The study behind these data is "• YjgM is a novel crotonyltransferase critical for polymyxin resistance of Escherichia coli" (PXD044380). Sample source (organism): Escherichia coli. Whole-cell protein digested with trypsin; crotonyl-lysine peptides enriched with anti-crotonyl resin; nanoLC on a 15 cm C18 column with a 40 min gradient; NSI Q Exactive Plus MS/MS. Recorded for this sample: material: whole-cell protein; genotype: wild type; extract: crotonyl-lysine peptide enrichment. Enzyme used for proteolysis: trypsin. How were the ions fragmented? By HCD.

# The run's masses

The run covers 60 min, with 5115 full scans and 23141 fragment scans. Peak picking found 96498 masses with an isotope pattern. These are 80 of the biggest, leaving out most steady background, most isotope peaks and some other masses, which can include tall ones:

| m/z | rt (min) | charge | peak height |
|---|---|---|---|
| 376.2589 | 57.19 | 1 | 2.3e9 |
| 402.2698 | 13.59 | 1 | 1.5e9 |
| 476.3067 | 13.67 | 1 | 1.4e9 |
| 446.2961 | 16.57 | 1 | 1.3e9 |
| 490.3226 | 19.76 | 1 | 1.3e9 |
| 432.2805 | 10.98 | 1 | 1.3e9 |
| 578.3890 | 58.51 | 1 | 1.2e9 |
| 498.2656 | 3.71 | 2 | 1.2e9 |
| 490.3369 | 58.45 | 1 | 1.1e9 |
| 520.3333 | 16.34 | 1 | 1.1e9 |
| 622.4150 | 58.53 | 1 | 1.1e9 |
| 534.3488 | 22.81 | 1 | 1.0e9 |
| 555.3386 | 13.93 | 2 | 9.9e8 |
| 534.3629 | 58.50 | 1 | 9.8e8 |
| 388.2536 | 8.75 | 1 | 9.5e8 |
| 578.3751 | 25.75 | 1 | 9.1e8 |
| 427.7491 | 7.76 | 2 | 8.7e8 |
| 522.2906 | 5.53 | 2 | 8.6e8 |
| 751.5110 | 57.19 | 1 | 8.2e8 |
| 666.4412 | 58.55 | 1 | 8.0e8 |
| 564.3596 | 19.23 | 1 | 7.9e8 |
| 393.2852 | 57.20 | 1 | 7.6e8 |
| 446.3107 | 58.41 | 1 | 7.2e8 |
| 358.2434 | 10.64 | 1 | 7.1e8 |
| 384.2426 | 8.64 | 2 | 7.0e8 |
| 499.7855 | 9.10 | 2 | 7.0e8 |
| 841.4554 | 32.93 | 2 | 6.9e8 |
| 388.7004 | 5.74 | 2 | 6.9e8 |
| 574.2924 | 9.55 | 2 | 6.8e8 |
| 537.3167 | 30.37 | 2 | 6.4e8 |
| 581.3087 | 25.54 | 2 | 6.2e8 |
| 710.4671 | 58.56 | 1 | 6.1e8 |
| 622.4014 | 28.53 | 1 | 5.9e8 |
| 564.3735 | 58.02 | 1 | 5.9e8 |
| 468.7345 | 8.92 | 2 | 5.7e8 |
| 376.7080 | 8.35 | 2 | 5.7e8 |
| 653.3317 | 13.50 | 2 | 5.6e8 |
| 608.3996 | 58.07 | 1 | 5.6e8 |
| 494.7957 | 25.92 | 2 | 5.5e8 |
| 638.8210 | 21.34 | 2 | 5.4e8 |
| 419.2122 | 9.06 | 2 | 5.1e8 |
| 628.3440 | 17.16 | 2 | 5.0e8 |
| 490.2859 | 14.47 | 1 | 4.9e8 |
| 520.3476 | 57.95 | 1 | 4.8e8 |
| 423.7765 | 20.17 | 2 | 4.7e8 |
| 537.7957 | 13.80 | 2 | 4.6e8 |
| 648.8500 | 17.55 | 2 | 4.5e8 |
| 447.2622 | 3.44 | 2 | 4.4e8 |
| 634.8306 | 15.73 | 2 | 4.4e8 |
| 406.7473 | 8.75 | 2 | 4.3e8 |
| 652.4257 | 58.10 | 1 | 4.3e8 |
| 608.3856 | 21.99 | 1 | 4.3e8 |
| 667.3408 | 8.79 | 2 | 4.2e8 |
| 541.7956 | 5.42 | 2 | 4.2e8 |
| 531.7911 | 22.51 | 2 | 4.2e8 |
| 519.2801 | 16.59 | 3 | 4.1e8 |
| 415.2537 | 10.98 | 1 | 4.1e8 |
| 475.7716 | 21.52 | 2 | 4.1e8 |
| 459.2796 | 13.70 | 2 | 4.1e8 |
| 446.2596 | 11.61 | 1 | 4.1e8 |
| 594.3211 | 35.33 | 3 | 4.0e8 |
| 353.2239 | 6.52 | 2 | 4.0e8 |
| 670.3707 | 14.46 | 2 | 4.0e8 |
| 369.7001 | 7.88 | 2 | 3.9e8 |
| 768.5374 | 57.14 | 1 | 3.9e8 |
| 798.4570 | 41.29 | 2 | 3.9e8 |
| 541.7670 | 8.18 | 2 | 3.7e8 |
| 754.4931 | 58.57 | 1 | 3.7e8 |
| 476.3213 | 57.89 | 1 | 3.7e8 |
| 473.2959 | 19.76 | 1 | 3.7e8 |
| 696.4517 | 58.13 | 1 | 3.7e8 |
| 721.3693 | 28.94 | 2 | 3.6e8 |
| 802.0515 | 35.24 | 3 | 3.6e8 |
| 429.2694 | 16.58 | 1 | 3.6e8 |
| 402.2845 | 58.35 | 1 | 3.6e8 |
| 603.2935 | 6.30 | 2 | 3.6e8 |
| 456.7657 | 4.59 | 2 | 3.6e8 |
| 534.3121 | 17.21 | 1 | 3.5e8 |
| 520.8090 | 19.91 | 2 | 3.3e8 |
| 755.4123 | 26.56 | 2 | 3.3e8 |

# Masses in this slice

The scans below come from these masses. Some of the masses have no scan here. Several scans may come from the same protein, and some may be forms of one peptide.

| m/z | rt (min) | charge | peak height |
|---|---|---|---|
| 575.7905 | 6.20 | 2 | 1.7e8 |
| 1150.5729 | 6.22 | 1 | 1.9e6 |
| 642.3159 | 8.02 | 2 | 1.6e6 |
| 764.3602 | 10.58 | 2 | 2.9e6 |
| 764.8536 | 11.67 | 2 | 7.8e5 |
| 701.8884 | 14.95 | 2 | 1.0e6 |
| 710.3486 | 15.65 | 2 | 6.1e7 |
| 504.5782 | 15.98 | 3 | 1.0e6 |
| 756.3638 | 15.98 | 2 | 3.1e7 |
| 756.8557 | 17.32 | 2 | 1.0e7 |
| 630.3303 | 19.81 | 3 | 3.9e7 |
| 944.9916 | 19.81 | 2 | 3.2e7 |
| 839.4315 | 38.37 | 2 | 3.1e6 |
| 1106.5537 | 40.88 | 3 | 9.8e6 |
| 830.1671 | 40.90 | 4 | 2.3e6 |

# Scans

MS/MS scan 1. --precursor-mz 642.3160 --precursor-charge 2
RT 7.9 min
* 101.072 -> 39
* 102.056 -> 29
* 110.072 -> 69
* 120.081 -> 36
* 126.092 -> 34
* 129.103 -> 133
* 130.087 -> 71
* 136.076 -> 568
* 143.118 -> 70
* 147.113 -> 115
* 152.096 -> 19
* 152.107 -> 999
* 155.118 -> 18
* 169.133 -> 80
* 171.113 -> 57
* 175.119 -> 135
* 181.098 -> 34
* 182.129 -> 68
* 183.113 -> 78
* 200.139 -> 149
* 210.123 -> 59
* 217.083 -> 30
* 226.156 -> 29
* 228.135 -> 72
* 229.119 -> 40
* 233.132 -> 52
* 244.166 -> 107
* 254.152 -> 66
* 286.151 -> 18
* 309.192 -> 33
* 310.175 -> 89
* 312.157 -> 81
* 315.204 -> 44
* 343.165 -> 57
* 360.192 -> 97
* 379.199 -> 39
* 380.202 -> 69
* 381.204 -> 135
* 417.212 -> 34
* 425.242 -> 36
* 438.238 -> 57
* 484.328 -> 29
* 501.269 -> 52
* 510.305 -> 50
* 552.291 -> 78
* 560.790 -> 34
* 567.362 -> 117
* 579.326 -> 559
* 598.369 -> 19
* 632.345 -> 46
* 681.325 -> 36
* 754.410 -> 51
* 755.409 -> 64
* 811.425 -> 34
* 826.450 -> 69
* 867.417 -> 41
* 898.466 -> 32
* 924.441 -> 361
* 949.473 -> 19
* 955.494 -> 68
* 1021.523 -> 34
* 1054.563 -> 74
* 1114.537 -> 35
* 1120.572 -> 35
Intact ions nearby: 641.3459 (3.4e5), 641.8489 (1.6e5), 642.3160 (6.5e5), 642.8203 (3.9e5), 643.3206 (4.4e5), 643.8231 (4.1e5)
Proposed sequence: YK[Crotonyl]GSVENGAYK, probability 0.90
Assignments:
- 102.056: imm(E)
- 129.103: y1-H2O
- 130.087: y1-NH3
- 136.076: imm(Y)
- 147.113: y1
- 310.175: y2
- 343.165: b2-NH3
- 360.192: b2
- 417.212: b3
- 438.238: y4
- 560.790: y10²⁺
- 681.325: y6
- 867.417: y8
- 924.441: y9
- 1120.572: y10

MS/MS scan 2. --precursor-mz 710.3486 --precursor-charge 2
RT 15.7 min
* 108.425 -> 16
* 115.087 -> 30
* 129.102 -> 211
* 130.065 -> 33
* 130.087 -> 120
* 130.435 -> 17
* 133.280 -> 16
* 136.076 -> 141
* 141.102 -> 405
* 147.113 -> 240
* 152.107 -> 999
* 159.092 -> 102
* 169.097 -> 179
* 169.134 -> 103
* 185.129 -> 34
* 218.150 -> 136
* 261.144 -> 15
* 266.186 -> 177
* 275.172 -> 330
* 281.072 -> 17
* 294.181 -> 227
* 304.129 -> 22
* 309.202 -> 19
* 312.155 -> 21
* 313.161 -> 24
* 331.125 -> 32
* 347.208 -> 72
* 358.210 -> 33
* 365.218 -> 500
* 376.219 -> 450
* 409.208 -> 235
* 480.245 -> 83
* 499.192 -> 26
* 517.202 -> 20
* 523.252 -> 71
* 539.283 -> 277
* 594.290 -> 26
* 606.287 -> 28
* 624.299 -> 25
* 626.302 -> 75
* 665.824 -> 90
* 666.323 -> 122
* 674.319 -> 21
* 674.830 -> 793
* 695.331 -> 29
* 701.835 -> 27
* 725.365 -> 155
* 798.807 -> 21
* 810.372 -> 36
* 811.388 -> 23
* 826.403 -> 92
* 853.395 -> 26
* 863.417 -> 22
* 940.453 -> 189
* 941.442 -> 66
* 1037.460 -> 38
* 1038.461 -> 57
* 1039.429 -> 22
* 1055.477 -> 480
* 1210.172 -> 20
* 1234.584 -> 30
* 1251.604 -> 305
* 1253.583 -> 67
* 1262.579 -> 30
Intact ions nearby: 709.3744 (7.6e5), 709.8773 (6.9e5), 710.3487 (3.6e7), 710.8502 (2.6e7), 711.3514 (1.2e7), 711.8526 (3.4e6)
Proposed sequence: APK[Crotonyl]DNTWYTGAK, probability 0.90
Assignments:
- 129.102: y1-H2O
- 130.087: y1-NH3
- 136.076: imm(Y)
- 141.102: a2
- 147.113: y1
- 159.092: imm(W)
- 169.097: b2
- 218.150: y2
- 266.186: int. PK[Crotonyl]-CO
- 275.172: y3
- 294.181: int. PK[Crotonyl]
- 312.155: int. K[Crotonyl]D
- 331.125: int. DNT
- 347.208: b3-H2O
- 358.210: y4-H2O
- 365.218: b3
- 376.219: y4
- 409.208: int. PK[Crotonyl]D
- 480.245: b4
- 517.202: int. DNTW
- 523.252: int. PK[Crotonyl]DN
- 539.283: y5
- 594.290: b5
- 624.299: int. PK[Crotonyl]DNT
- 626.302: y10²⁺
- 665.824: y11-H2O²⁺
- 666.323: y11-NH3²⁺
- 674.830: y11²⁺
- 695.331: b6
- 701.835: precursor-NH3²⁺
- 725.365: y6
- 826.403: y7
- 940.453: y8
- 1037.460: y9-H2O
- 1038.461: y9-NH3
- 1055.477: y9
- 1234.584: y10-NH3
- 1251.604: y10

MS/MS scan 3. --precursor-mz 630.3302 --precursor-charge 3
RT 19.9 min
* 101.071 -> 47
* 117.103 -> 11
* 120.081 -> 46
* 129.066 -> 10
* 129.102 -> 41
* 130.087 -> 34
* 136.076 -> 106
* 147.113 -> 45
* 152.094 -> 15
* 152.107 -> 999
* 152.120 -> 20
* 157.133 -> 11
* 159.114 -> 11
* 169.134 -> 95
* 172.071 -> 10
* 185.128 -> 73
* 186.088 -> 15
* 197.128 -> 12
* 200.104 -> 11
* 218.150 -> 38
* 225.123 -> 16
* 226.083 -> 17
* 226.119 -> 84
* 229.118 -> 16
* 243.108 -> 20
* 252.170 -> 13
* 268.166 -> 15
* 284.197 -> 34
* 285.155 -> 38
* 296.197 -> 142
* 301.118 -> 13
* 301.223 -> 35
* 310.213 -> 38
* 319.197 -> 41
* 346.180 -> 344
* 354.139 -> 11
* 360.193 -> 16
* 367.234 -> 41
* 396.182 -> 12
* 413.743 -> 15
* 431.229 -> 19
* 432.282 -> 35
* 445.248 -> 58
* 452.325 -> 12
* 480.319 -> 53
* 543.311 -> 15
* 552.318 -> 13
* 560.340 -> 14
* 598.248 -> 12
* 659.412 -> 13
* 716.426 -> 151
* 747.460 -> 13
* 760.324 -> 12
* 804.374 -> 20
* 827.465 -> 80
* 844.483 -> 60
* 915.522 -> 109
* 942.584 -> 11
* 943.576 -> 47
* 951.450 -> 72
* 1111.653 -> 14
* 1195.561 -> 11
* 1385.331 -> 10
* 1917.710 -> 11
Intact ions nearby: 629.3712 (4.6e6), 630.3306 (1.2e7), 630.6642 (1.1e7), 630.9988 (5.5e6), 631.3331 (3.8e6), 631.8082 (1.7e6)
Proposed sequence: GSVENGAYK[Crotonyl]AQGVQLTAK, probability 0.99
Assignments:
- 101.071: imm(Q)
- 129.102: y1-H2O
- 130.087: y1-NH3
- 136.076: imm(Y)
- 147.113: y1
- 218.150: y2
- 226.119: b3-H2O
- 243.108: int. NGA
- 285.155: int. QGV
- 319.197: y3
- 413.743: y8-H2O²⁺
- 431.229: int. AYK[Crotonyl]
- 432.282: y4
- 543.311: y5-NH3
- 560.340: y5
- 598.248: b7-NH3
- 659.412: y6
- 716.426: y7
- 760.324: b8-H2O
- 827.465: y8-NH3
- 844.483: y8
- 915.522: y9
- 1111.653: y10

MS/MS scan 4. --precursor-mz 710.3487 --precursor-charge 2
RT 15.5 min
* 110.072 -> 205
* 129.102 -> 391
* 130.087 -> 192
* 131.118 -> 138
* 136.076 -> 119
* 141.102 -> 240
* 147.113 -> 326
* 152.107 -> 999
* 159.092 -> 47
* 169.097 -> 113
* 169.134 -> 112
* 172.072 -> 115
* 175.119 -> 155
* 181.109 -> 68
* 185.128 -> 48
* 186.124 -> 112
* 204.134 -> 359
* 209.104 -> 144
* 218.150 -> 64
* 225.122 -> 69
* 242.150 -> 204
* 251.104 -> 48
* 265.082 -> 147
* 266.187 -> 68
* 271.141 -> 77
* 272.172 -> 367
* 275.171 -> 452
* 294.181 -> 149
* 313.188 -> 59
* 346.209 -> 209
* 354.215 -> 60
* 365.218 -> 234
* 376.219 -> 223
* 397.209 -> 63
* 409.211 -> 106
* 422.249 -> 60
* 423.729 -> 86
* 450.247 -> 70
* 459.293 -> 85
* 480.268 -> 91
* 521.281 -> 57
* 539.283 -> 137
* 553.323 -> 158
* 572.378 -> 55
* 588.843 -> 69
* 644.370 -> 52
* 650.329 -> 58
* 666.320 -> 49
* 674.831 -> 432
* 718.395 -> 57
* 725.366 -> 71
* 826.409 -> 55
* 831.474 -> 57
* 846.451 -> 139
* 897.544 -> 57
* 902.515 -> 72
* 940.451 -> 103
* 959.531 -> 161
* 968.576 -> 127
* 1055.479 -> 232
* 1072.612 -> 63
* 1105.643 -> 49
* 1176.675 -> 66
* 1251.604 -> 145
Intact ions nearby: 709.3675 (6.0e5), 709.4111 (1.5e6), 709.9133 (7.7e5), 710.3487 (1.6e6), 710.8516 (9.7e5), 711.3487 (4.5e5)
Same precursor as scan 2 and at about the same time. Recurring here: scan 2's y4, y5, y6, y7, y8, y9, y10 and y11²⁺.
Proposed sequence: APK[Crotonyl]DNTWYTGAK, probability 0.90
Assignments:
- 129.102: y1-H2O
- 130.087: y1-NH3
- 136.076: imm(Y)
- 141.102: a2
- 147.113: y1
- 159.092: imm(W)
- 169.097: b2
- 218.150: y2
- 275.171: y3
- 365.218: b3
- 376.219: y4
- 409.211: int. PK[Crotonyl]D
- 539.283: y5
- 666.320: y11-NH3²⁺
- 674.831: y11²⁺
- 725.366: y6
- 826.409: y7
- 940.451: y8
- 1055.479: y9
- 1251.604: y10

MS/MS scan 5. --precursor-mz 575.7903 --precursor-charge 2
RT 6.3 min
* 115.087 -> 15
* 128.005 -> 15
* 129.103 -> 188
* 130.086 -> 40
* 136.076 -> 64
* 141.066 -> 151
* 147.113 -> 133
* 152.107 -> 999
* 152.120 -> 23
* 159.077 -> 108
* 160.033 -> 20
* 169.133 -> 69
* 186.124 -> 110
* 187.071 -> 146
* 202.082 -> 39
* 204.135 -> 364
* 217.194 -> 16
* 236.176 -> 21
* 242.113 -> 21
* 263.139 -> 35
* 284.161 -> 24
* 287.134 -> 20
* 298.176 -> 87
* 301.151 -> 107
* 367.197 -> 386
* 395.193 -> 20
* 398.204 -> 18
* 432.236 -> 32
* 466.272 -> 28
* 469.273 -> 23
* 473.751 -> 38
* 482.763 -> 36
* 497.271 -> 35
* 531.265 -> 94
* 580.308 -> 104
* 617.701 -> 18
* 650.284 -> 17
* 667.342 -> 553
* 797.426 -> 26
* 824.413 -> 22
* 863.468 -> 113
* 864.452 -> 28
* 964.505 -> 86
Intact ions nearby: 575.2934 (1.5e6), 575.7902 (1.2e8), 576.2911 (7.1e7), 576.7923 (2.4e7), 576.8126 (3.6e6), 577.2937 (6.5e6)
Proposed sequence: ADTK[Crotonyl]SNVYGK, probability 0.99
Assignments:
- 129.103: y1-H2O
- 130.086: y1-NH3
- 136.076: imm(Y)
- 147.113: y1
- 159.077: a2
- 186.124: y2-H2O
- 187.071: b2
- 202.082: int. SN
- 204.135: y2
- 263.139: int. VY
- 284.161: int. K[Crotonyl]S
- 298.176: int. TK[Crotonyl]
- 301.151: int. SNV
- 367.197: y3
- 398.204: int. K[Crotonyl]SN
- 432.236: y7²⁺
- 466.272: y4
- 473.751: y8-H2O²⁺
- 482.763: y8²⁺
- 497.271: int. K[Crotonyl]SNV
- 531.265: y9-H2O²⁺
- 580.308: y5
- 667.342: y6
- 863.468: y7
- 964.505: y8

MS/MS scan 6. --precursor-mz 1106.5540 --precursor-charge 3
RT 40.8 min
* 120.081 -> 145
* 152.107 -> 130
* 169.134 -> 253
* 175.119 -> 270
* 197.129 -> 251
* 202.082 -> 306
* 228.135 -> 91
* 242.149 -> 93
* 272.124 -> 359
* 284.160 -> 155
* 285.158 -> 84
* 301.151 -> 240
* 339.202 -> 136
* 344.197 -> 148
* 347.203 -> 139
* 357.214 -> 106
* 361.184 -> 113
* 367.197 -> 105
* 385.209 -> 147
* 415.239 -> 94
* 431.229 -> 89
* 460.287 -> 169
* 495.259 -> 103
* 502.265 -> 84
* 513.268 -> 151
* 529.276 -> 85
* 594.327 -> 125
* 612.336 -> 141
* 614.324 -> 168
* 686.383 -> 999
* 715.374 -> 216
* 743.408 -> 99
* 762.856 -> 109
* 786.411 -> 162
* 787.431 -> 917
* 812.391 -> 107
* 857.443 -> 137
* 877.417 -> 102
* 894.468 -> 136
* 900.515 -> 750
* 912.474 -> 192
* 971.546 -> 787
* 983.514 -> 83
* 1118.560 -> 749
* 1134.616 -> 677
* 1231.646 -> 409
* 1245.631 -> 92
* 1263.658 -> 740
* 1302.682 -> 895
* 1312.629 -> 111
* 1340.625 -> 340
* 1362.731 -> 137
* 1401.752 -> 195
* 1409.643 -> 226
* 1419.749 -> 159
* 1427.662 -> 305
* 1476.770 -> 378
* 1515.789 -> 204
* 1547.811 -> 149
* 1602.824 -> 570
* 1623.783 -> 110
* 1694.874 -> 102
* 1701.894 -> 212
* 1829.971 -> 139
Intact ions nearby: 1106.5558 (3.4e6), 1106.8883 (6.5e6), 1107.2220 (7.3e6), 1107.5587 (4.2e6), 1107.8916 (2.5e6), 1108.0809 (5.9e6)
Proposed sequence: SNVYGK[Crotonyl]NHDTGVSPVFAGGVEYAITPEIATR, probability 0.99
Assignments:
- 120.081: imm(F)
- 169.134: int. PV-CO
- 175.119: y1
- 197.129: int. PV
- 202.082: b2
- 284.160: int. VSP
- 285.158: int. AGGV
- 301.151: b3
- 344.197: int. PVF
- 347.203: y3
- 431.229: int. SPVF
- 460.287: y4
- 529.276: int. PVFAGG
- 686.383: y6
- 762.856: b14²⁺
- 787.431: y7
- 812.391: b15²⁺
- 877.417: b16-NH3²⁺
- 900.515: y8
- 971.546: y9
- 1134.616: y10
- 1263.658: y11
- 1312.629: a12
- 1340.625: b12
- 1362.731: y12
- 1409.643: b13-H2O
- 1419.749: y13
- 1427.662: b13
- 1476.770: y14
- 1547.811: y15
- 1623.783: b15
- 1694.874: y16

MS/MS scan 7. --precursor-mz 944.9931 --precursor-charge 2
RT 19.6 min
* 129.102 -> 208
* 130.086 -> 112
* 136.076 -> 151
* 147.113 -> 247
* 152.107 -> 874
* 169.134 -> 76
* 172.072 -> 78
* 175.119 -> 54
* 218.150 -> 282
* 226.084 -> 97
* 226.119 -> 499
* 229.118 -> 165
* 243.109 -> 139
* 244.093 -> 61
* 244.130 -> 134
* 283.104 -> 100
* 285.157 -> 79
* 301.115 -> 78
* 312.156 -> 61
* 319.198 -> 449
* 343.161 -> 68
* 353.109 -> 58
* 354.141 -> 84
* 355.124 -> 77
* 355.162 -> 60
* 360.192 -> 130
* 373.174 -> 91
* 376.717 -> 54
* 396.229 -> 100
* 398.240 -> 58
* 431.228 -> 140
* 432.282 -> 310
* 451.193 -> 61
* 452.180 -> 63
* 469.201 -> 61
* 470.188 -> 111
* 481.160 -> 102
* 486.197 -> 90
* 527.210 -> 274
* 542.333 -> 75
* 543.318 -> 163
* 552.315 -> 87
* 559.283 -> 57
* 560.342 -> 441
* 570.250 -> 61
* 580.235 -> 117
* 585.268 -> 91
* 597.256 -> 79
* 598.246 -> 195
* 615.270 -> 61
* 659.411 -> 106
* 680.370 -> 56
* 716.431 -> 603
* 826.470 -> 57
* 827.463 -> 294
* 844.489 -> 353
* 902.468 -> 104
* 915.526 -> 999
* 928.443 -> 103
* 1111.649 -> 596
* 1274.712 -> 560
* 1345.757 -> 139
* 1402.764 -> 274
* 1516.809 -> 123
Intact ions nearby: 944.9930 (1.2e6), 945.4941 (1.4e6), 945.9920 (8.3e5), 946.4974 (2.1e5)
Same neutral mass as scan 3, in a different charge state and at about the same time. Recurring here: scan 3's y3, y4, y5, y6, y7, y8, y9 and y10.
Proposed sequence: GSVENGAYK[Crotonyl]AQGVQLTAK, probability 0.99
Assignments:
- 129.102: y1-H2O
- 130.086: y1-NH3
- 136.076: imm(Y)
- 147.113: y1
- 172.072: int. NG
- 218.150: y2
- 226.084: int. EN-H2O
- 226.119: b3-H2O
- 229.118: int. VE
- 243.109: int. NGA
- 244.093: int. EN
- 244.130: b3
- 283.104: int. ENG-H2O
- 285.157: int. QGV
- 301.115: int. ENG
- 319.198: y3
- 343.161: int. VEN
- 355.162: b4-H2O
- 360.192: int. YK[Crotonyl]
- 373.174: b4
- 398.240: int. GVQL
- 431.228: int. AYK[Crotonyl]
- 432.282: y4
- 469.201: b5-H2O
- 470.188: b5-NH3
- 527.210: b6-NH3
- 542.333: y5-H2O
- 543.318: y5-NH3
- 560.342: y5
- 598.246: b7-NH3
- 615.270: b7
- 659.411: y6
- 716.431: y7
- 827.463: y8-NH3
- 844.489: y8
- 915.526: y9
- 1111.649: y10
- 1274.712: y11
- 1345.757: y12
- 1402.764: y13
- 1516.809: y14

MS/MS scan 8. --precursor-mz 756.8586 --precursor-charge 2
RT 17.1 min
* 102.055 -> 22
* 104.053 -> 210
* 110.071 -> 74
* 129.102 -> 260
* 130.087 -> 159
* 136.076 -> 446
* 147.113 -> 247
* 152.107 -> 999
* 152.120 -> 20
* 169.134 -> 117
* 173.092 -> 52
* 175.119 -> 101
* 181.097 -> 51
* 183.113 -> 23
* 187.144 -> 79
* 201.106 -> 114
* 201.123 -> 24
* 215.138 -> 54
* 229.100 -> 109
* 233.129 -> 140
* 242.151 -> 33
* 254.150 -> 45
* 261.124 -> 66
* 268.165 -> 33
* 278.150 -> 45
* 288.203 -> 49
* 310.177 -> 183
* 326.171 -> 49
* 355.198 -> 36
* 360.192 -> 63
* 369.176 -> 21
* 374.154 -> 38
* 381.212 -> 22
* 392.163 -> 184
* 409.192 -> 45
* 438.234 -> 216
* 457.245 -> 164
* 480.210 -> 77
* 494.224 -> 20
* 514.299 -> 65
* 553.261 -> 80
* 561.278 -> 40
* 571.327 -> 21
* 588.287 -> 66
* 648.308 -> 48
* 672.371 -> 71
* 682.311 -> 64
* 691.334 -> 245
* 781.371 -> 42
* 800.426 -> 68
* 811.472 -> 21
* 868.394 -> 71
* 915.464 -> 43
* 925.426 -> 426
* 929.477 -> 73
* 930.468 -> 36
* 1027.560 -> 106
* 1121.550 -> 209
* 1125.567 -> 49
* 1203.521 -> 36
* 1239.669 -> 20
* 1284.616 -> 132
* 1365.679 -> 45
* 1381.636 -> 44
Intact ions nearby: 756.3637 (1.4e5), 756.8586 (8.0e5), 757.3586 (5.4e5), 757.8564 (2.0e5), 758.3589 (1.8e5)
Against scan 1, the neutral mass is about 229.09 Da heavier. Recurring here: scan 1's y1, y2 and y4.
Proposed sequence: MPYK[Crotonyl]GSVEN[Deamidated]GAYK, probability 0.90
Assignments:
- 102.055: imm(E)
- 104.053: imm(M)
- 129.102: y1-H2O
- 130.087: y1-NH3
- 136.076: imm(Y)
- 147.113: y1
- 201.106: a2
- 229.100: b2
- 233.129: int. PY-CO
- 254.150: int. K[Crotonyl]G
- 261.124: int. PY
- 310.177: y2
- 360.192: int. YK[Crotonyl]
- 374.154: b3-H2O
- 381.212: y3
- 392.163: b3
- 438.234: y4
- 457.245: int. PYK[Crotonyl]
- 553.261: y5
- 561.278: y10²⁺
- 588.287: b4
- 682.311: y6
- 691.334: y12²⁺
- 781.371: y7
- 868.394: y8
- 925.426: y9
- 1121.550: y10
- 1203.521: b11
- 1284.616: y11

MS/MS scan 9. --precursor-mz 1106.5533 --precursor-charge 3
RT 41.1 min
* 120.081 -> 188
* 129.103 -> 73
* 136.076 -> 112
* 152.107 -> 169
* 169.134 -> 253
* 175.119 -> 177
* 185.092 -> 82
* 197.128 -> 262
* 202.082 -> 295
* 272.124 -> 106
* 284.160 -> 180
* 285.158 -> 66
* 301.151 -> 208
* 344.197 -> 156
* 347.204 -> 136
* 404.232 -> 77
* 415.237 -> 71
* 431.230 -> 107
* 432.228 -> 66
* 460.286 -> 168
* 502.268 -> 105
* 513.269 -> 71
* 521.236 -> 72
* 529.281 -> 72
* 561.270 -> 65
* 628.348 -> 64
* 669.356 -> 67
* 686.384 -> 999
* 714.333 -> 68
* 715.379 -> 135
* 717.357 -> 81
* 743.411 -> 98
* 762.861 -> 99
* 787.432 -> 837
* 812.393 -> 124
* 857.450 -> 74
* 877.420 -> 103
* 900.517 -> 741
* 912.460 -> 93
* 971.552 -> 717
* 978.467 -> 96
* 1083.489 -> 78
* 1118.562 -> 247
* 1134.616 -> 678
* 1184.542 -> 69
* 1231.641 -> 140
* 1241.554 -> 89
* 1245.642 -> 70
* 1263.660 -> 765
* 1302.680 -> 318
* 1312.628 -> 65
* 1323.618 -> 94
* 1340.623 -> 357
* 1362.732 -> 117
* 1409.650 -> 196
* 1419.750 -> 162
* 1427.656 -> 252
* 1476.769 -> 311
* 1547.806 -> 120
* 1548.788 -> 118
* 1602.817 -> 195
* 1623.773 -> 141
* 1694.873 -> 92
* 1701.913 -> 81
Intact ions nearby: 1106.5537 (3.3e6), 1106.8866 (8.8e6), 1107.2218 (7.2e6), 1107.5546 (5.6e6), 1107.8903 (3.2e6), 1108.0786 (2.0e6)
The same precursor as scan 6 and at about the same time. The peaks in common include scan 6's y9, y10, y11, y12, y13, y14, y15 and y16.
Proposed sequence: SNVYGK[Crotonyl]NHDTGVSPVFAGGVEYAITPEIATR, probability 0.99
Assignments:
- 120.081: imm(F)
- 136.076: imm(Y)
- 169.134: int. PV-CO
- 175.119: y1
- 185.092: int. SP
- 197.128: int. PV
- 202.082: b2
- 284.160: int. VSP
- 285.158: int. AGGV
- 301.151: b3
- 344.197: int. PVF
- 347.204: y3
- 415.237: int. PVFA
- 431.230: int. SPVF
- 460.286: y4
- 521.236: b5
- 529.281: int. PVFAGG
- 669.356: y6-NH3
- 686.384: y6
- 714.333: b13²⁺
- 717.357: b6
- 762.861: b14²⁺
- 787.432: y7
- 812.393: b15²⁺
- 877.420: b16-NH3²⁺
- 900.517: y8
- 971.552: y9
- 978.467: b19²⁺
- 1083.489: b9
- 1134.616: y10
- 1184.542: b10
- 1241.554: b11
- 1245.642: y11-H2O
- 1263.660: y11
- 1312.628: a12
- 1340.623: b12
- 1362.732: y12
- 1409.650: b13-H2O
- 1419.750: y13
- 1427.656: b13
- 1476.769: y14
- 1547.806: y15
- 1623.773: b15
- 1694.873: y16

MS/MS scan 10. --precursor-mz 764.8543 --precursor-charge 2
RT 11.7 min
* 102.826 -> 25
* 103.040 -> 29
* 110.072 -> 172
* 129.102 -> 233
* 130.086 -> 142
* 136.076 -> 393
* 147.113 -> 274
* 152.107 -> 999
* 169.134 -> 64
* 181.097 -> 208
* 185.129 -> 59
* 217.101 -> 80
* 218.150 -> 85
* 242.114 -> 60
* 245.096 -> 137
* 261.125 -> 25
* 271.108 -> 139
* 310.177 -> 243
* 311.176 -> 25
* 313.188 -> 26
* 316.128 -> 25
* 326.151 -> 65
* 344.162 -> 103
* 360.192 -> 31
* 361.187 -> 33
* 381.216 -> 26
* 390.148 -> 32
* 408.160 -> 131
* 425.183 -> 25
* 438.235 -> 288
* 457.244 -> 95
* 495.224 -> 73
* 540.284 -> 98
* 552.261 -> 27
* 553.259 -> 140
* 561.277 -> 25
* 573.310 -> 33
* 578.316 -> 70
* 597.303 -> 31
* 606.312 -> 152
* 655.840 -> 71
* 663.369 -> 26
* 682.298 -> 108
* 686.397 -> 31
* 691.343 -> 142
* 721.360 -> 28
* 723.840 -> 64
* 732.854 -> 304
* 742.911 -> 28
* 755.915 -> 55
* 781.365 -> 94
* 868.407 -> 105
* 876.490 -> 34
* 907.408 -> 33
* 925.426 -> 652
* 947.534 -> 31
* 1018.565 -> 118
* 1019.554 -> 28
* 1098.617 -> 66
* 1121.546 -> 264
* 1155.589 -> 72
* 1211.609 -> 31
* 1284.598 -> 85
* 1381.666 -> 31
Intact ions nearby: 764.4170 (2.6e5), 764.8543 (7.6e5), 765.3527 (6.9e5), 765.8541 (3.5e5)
Against scan 8, the neutral mass is about 15.99 Da heavier. Recurring here: scan 8's y5, y6, y7, y8, y9, y10, y10²⁺ and y12²⁺. Moved by the same mass: that scan's b2 to 245.096, b3 to 408.160.
Proposed sequence: M[Oxidation]PYK[Crotonyl]GSVEN[Deamidated]GAYK, probability 0.90
Assignments:
- 129.102: y1-H2O
- 130.086: y1-NH3
- 136.076: imm(Y)
- 147.113: y1
- 181.097: b2-CH4SO
- 217.101: a2
- 245.096: b2
- 261.125: int. PY
- 310.177: y2
- 344.162: b3-CH4SO
- 360.192: int. YK[Crotonyl]
- 381.216: y3
- 390.148: b3-H2O
- 408.160: b3
- 438.235: y4
- 457.244: int. PYK[Crotonyl]
- 540.284: b4-CH4SO
- 553.259: y5
- 561.277: y10²⁺
- 597.303: b5-CH4SO
- 682.298: y6
- 691.343: y12²⁺
- 732.854: precursor-CH4SO²⁺
- 781.365: y7
- 868.407: y8
- 907.408: y9-H2O
- 925.426: y9
- 1121.546: y10
- 1381.666: y12

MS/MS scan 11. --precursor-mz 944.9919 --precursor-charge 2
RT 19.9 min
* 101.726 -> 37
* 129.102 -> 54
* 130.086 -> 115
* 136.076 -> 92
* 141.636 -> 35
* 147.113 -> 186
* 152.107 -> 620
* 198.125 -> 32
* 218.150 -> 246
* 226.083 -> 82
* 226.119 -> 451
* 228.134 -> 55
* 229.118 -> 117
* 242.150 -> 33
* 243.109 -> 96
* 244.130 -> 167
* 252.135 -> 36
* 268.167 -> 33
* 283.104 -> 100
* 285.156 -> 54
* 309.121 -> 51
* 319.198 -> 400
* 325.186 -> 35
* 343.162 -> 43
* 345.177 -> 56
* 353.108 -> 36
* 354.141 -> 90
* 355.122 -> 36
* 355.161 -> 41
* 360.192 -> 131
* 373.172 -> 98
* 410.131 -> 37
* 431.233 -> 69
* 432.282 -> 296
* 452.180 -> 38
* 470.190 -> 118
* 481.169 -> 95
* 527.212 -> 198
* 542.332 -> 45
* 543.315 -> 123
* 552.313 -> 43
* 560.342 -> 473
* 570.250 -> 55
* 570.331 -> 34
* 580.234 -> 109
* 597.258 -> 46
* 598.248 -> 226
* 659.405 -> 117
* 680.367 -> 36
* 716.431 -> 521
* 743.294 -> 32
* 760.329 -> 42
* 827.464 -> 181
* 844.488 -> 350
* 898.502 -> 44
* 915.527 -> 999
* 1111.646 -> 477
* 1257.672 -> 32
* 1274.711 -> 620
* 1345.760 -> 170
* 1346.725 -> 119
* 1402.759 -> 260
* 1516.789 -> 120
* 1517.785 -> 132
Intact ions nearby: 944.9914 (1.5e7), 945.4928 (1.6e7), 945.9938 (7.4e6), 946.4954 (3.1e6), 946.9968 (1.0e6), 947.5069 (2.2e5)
The same neutral mass as scan 3, at another charge and at about the same time. Shared peaks include scan 3's y3, y4, y5, y6, y7, y8, y9 and y10.
Proposed sequence: GSVENGAYK[Crotonyl]AQGVQLTAK, probability 0.99
Assignments:
- 129.102: y1-H2O
- 130.086: y1-NH3
- 136.076: imm(Y)
- 147.113: y1
- 218.150: y2
- 226.119: b3-H2O
- 228.134: int. VQ
- 229.118: int. VE
- 242.150: int. QL
- 243.109: int. NGA
- 244.130: b3
- 268.167: int. K[Crotonyl]A
- 285.156: int. QGV
- 319.198: y3
- 343.162: int. VEN
- 345.177: a4
- 355.161: b4-H2O
- 360.192: int. YK[Crotonyl]
- 373.172: b4
- 432.282: y4
- 470.190: b5-NH3
- 527.212: b6-NH3
- 542.332: y5-H2O
- 543.315: y5-NH3
- 560.342: y5
- 597.258: b7-H2O
- 598.248: b7-NH3
- 659.405: y6
- 716.431: y7
- 760.329: b8-H2O
- 827.464: y8-NH3
- 844.488: y8
- 898.502: y9-NH3
- 915.527: y9
- 1111.646: y10
- 1274.711: y11
- 1345.760: y12
- 1402.759: y13

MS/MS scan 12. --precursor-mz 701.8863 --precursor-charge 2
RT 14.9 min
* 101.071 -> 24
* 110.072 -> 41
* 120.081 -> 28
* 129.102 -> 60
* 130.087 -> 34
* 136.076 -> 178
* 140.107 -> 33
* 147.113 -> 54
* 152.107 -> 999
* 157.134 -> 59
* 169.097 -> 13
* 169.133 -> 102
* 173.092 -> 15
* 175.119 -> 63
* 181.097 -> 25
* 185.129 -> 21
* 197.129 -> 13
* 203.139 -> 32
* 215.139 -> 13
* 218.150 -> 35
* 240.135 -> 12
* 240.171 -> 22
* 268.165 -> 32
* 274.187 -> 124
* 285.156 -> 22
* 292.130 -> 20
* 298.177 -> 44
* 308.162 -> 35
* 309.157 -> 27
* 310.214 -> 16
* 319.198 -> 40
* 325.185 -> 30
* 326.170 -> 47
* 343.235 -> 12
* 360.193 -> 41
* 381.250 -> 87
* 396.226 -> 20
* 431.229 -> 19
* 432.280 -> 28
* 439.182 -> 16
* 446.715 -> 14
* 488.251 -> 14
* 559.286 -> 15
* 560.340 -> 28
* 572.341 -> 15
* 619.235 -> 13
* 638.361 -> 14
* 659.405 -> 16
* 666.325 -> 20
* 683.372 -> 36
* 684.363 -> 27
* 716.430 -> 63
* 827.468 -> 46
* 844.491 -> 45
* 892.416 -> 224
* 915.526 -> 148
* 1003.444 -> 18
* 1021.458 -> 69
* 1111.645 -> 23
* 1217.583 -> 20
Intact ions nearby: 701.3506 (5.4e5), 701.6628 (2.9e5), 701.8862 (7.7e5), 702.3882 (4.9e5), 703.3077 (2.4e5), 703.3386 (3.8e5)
Relative to scan 3, the neutral mass is about 486.21 Da lighter. The peaks in common include that scan's y3, y4, y5, y6, y7, y8, y9 and y10.
Proposed sequence: GAYK[Crotonyl]AQGVQLTAK, probability 0.90
Assignments:
- 101.071: a2
- 129.102: y1-H2O
- 130.087: y1-NH3
- 136.076: imm(Y)
- 147.113: y1
- 218.150: y2
- 285.156: int. QGV
- 292.130: b3
- 319.198: y3
- 396.226: int. K[Crotonyl]AQ
- 431.229: int. AYK[Crotonyl]
- 432.280: y4
- 488.251: b4
- 559.286: b5
- 560.340: y5
- 659.405: y6
- 716.430: y7
- 827.468: y8-NH3
- 844.491: y8
- 915.526: y9
- 1111.645: y10

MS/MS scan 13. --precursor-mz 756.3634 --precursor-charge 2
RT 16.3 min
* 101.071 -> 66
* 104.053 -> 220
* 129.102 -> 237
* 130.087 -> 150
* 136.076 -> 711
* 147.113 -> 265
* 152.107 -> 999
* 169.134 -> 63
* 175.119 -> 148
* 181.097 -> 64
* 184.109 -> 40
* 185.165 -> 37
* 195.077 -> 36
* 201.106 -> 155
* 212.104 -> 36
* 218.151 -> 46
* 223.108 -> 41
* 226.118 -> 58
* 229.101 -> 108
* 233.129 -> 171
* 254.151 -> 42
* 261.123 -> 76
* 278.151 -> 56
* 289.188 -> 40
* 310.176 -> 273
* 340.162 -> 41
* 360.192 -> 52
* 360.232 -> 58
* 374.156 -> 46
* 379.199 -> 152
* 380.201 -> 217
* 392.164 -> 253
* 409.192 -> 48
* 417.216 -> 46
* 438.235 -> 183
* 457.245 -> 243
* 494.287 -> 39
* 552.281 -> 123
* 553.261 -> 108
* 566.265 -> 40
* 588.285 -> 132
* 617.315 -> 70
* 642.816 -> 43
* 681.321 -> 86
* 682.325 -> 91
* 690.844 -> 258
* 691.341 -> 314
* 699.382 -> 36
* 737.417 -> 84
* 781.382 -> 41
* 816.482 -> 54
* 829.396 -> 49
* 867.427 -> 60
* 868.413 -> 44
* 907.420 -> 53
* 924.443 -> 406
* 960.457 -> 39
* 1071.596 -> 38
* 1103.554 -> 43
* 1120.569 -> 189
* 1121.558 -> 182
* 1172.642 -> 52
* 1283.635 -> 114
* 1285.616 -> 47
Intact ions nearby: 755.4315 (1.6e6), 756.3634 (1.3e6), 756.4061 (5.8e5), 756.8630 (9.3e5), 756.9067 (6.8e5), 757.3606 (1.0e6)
Relative to scan 8, the neutral mass is about 0.99 Da lighter. The peaks in common include that scan's b2, b3, b4, y1, y2 and y4. Shifted by that mass: that scan's y5 to 552.281, y6 to 681.321, y9 to 924.443, y10 to 1120.569, y11 to 1283.635.
Proposed sequence: MPYK[Crotonyl]GSVENGAYK, probability 0.99
Assignments:
- 104.053: imm(M)
- 129.102: y1-H2O
- 130.087: y1-NH3
- 136.076: imm(Y)
- 147.113: y1
- 201.106: a2
- 229.101: b2
- 233.129: int. PY-CO
- 254.151: int. K[Crotonyl]G
- 261.123: int. PY
- 310.176: y2
- 360.192: int. YK[Crotonyl]
- 374.156: b3-H2O
- 392.164: b3
- 417.216: int. YK[Crotonyl]G
- 438.235: y4
- 457.245: int. PYK[Crotonyl]
- 552.281: y5
- 566.265: b10²⁺
- 588.285: b4
- 681.321: y6
- 682.325: y12-NH3²⁺
- 690.844: y12²⁺
- 691.341: y12²⁺ M+1
- 867.427: y8
- 907.420: y9-NH3
- 924.443: y9
- 960.457: b8
- 1120.569: y10
- 1283.635: y11

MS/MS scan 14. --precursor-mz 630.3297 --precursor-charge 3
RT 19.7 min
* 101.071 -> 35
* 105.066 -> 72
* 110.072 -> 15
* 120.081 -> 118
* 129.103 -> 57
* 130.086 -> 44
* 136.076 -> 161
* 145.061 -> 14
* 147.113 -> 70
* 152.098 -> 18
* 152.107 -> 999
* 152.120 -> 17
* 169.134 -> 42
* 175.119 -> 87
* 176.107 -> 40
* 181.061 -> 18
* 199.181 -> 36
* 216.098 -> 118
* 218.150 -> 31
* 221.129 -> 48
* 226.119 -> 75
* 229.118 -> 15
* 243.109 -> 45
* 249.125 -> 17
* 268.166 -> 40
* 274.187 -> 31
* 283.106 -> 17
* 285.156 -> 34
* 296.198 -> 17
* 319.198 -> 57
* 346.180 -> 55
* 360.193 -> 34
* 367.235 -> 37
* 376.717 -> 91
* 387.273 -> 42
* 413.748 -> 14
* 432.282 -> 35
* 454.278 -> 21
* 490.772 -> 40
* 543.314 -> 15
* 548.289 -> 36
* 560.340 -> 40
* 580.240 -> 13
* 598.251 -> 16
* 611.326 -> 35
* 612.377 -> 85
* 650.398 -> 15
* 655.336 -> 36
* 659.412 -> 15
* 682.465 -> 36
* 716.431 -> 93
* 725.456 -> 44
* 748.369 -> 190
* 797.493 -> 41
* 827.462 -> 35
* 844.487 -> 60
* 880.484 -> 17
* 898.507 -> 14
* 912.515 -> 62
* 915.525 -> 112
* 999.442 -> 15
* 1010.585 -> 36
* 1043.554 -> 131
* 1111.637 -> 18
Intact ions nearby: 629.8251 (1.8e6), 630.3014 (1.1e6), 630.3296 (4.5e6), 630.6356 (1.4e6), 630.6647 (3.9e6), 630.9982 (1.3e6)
Same precursor as scan 3 and at about the same time. The peaks in common include that scan's y3, y4, y5, y6, y7, y8, y9 and y10.
Proposed sequence: GSVENGAYK[Crotonyl]AQGVQLTAK, probability 0.99
Assignments:
- 101.071: imm(Q)
- 129.103: y1-H2O
- 130.086: y1-NH3
- 136.076: imm(Y)
- 145.061: b2
- 147.113: y1
- 218.150: y2
- 226.119: b3-H2O
- 243.109: int. NGA
- 285.156: int. QGV
- 319.198: y3
- 432.282: y4
- 543.314: y5-NH3
- 560.340: y5
- 598.251: b7-NH3
- 611.326: y17³⁺
- 659.412: y6
- 716.431: y7
- 827.462: y8-NH3
- 844.487: y8
- 898.507: y9-NH3
- 915.525: y9
- 1111.637: y10

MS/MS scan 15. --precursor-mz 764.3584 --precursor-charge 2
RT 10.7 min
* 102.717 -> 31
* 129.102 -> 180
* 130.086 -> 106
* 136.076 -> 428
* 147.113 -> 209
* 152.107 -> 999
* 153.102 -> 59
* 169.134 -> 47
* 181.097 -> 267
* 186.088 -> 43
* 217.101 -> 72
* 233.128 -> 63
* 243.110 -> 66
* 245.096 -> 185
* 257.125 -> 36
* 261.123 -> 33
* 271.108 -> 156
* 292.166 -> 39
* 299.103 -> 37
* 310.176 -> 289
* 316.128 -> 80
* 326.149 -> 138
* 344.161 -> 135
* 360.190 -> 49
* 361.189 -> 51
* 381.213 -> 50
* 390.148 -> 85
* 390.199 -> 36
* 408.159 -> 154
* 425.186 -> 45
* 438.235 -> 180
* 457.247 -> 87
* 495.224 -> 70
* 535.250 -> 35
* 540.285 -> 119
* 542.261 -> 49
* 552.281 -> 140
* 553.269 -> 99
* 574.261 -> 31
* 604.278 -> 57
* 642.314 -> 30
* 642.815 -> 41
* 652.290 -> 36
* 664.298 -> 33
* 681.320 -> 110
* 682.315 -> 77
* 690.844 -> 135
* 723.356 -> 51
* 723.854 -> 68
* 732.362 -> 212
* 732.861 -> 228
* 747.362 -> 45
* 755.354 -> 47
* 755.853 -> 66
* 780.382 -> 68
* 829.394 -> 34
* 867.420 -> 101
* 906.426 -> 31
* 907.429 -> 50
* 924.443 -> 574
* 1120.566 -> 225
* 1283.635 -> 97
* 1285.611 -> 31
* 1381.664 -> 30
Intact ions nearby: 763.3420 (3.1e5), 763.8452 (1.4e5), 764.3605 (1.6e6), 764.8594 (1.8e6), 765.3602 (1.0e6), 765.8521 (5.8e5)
Compared with scan 10, this peptide measures about 0.99 Da lighter. Shared peaks include scan 10's b2, b3, y1, y2, y3 and y4. Shifted by that mass: scan 10's y5 to 552.281, y6 to 681.320, y7 to 780.382, y8 to 867.420, y9 to 924.443.
Proposed sequence: M[Oxidation]PYK[Crotonyl]GSVENGAYK, probability 0.99
Assignments:
- 129.102: y1-H2O
- 130.086: y1-NH3
- 136.076: imm(Y)
- 147.113: y1
- 181.097: b2-CH4SO
- 217.101: a2
- 233.128: int. PY-CO
- 243.110: int. NGA
- 245.096: b2
- 261.123: int. PY
- 292.166: y2-H2O
- 310.176: y2
- 344.161: b3-CH4SO
- 360.190: int. YK[Crotonyl]
- 381.213: y3
- 390.148: b3-H2O
- 408.159: b3
- 438.235: y4
- 457.247: int. PYK[Crotonyl]
- 535.250: y5-NH3
- 540.285: b4-CH4SO
- 552.281: y5
- 574.261: b10²⁺
- 604.278: b4
- 642.314: y11²⁺
- 642.815: y11²⁺ M+1
- 664.298: y6-NH3
- 681.320: y6
- 690.844: y12²⁺
- 732.362: precursor-CH4SO²⁺
- 732.861: precursor-CH4SO²⁺ M+1
- 755.354: precursor-H2O²⁺
- 755.853: precursor-NH3²⁺
- 780.382: y7
- 829.394: b7-H2O
- 867.420: y8
- 906.426: y9-H2O
- 924.443: y9
- 1120.566: y10
- 1283.635: y11

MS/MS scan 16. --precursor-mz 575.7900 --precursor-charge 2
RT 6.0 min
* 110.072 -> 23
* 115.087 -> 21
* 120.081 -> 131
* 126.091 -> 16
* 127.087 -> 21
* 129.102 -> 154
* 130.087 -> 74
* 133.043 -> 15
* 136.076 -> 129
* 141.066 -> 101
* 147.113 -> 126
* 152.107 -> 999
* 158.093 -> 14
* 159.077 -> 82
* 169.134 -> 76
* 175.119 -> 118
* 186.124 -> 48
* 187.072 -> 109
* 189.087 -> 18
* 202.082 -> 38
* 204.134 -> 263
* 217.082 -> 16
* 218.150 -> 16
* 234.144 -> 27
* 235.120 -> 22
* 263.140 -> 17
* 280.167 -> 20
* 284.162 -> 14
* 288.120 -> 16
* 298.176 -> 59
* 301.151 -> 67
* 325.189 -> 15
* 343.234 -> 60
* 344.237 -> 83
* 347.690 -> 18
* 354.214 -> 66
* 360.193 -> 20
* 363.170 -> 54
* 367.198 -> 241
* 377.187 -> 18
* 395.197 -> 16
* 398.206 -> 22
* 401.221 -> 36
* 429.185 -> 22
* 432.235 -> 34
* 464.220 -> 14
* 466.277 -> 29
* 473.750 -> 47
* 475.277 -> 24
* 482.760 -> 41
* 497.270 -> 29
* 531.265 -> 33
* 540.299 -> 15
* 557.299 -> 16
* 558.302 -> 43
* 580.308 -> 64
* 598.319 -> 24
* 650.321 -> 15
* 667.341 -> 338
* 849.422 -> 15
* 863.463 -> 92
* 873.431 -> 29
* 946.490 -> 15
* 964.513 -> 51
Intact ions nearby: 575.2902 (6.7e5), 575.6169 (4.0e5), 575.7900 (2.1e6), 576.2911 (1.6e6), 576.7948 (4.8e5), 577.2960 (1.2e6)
Same precursor as scan 5 and at about the same time. Recurring here: scan 5's y2, y3, y5, y6, y7, y7²⁺, y8 and y8²⁺.
Proposed sequence: ADTK[Crotonyl]SNVYGK, probability 0.99
Assignments:
- 129.102: y1-H2O
- 130.087: y1-NH3
- 136.076: imm(Y)
- 147.113: y1
- 159.077: a2
- 186.124: y2-H2O
- 187.072: b2
- 204.134: y2
- 288.120: b3
- 301.151: int. SNV
- 367.198: y3
- 398.206: int. K[Crotonyl]SN
- 432.235: y7²⁺
- 473.750: y8-H2O²⁺
- 482.760: y8²⁺
- 497.270: int. K[Crotonyl]SNV
- 531.265: y9-H2O²⁺
- 580.308: y5
- 650.321: y6-NH3
- 667.341: y6
- 863.463: y7
- 964.513: y8

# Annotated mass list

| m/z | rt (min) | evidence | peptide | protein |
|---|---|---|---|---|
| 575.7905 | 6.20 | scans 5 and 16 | ADTK[Crotonyl]SNVYGK | ompA |
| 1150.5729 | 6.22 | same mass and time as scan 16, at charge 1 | ADTK[Crotonyl]SNVYGK | ompA |
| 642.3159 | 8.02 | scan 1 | YK[Crotonyl]GSVENGAYK | ompA |
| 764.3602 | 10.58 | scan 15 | M[Oxidation]PYK[Crotonyl]GSVENGAYK | ompA |
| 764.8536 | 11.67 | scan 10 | M[Oxidation]PYK[Crotonyl]GSVEN[Deamidated]GAYK | ompA |
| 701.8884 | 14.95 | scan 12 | GAYK[Crotonyl]AQGVQLTAK | ompA |
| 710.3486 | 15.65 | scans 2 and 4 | APK[Crotonyl]DNTWYTGAK | ompA |
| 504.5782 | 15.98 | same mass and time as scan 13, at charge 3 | MPYK[Crotonyl]GSVENGAYK | ompA |
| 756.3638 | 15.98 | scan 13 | MPYK[Crotonyl]GSVENGAYK | ompA |
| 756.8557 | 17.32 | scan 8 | MPYK[Crotonyl]GSVEN[Deamidated]GAYK | ompA |
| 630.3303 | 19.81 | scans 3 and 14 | GSVENGAYK[Crotonyl]AQGVQLTAK | ompA |
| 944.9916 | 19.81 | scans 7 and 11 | GSVENGAYK[Crotonyl]AQGVQLTAK | ompA |
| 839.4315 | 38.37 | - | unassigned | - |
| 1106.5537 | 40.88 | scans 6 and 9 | SNVYGK[Crotonyl]NHDTGVSPVFAGGVEYAITPEIATR | ompA |
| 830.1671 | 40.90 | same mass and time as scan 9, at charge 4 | SNVYGK[Crotonyl]NHDTGVSPVFAGGVEYAITPEIATR | ompA |

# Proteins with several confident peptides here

- Scans 1, 2, 3, 4, 5, 6, 7, 8, 9, 10, 11, 12, 13, 14, 15 and 16: 7 peptides of Outer membrane protein A (ompA, P0A911). These scans cover residues 22-33, 82-103 and 125-159 of its 346 residues.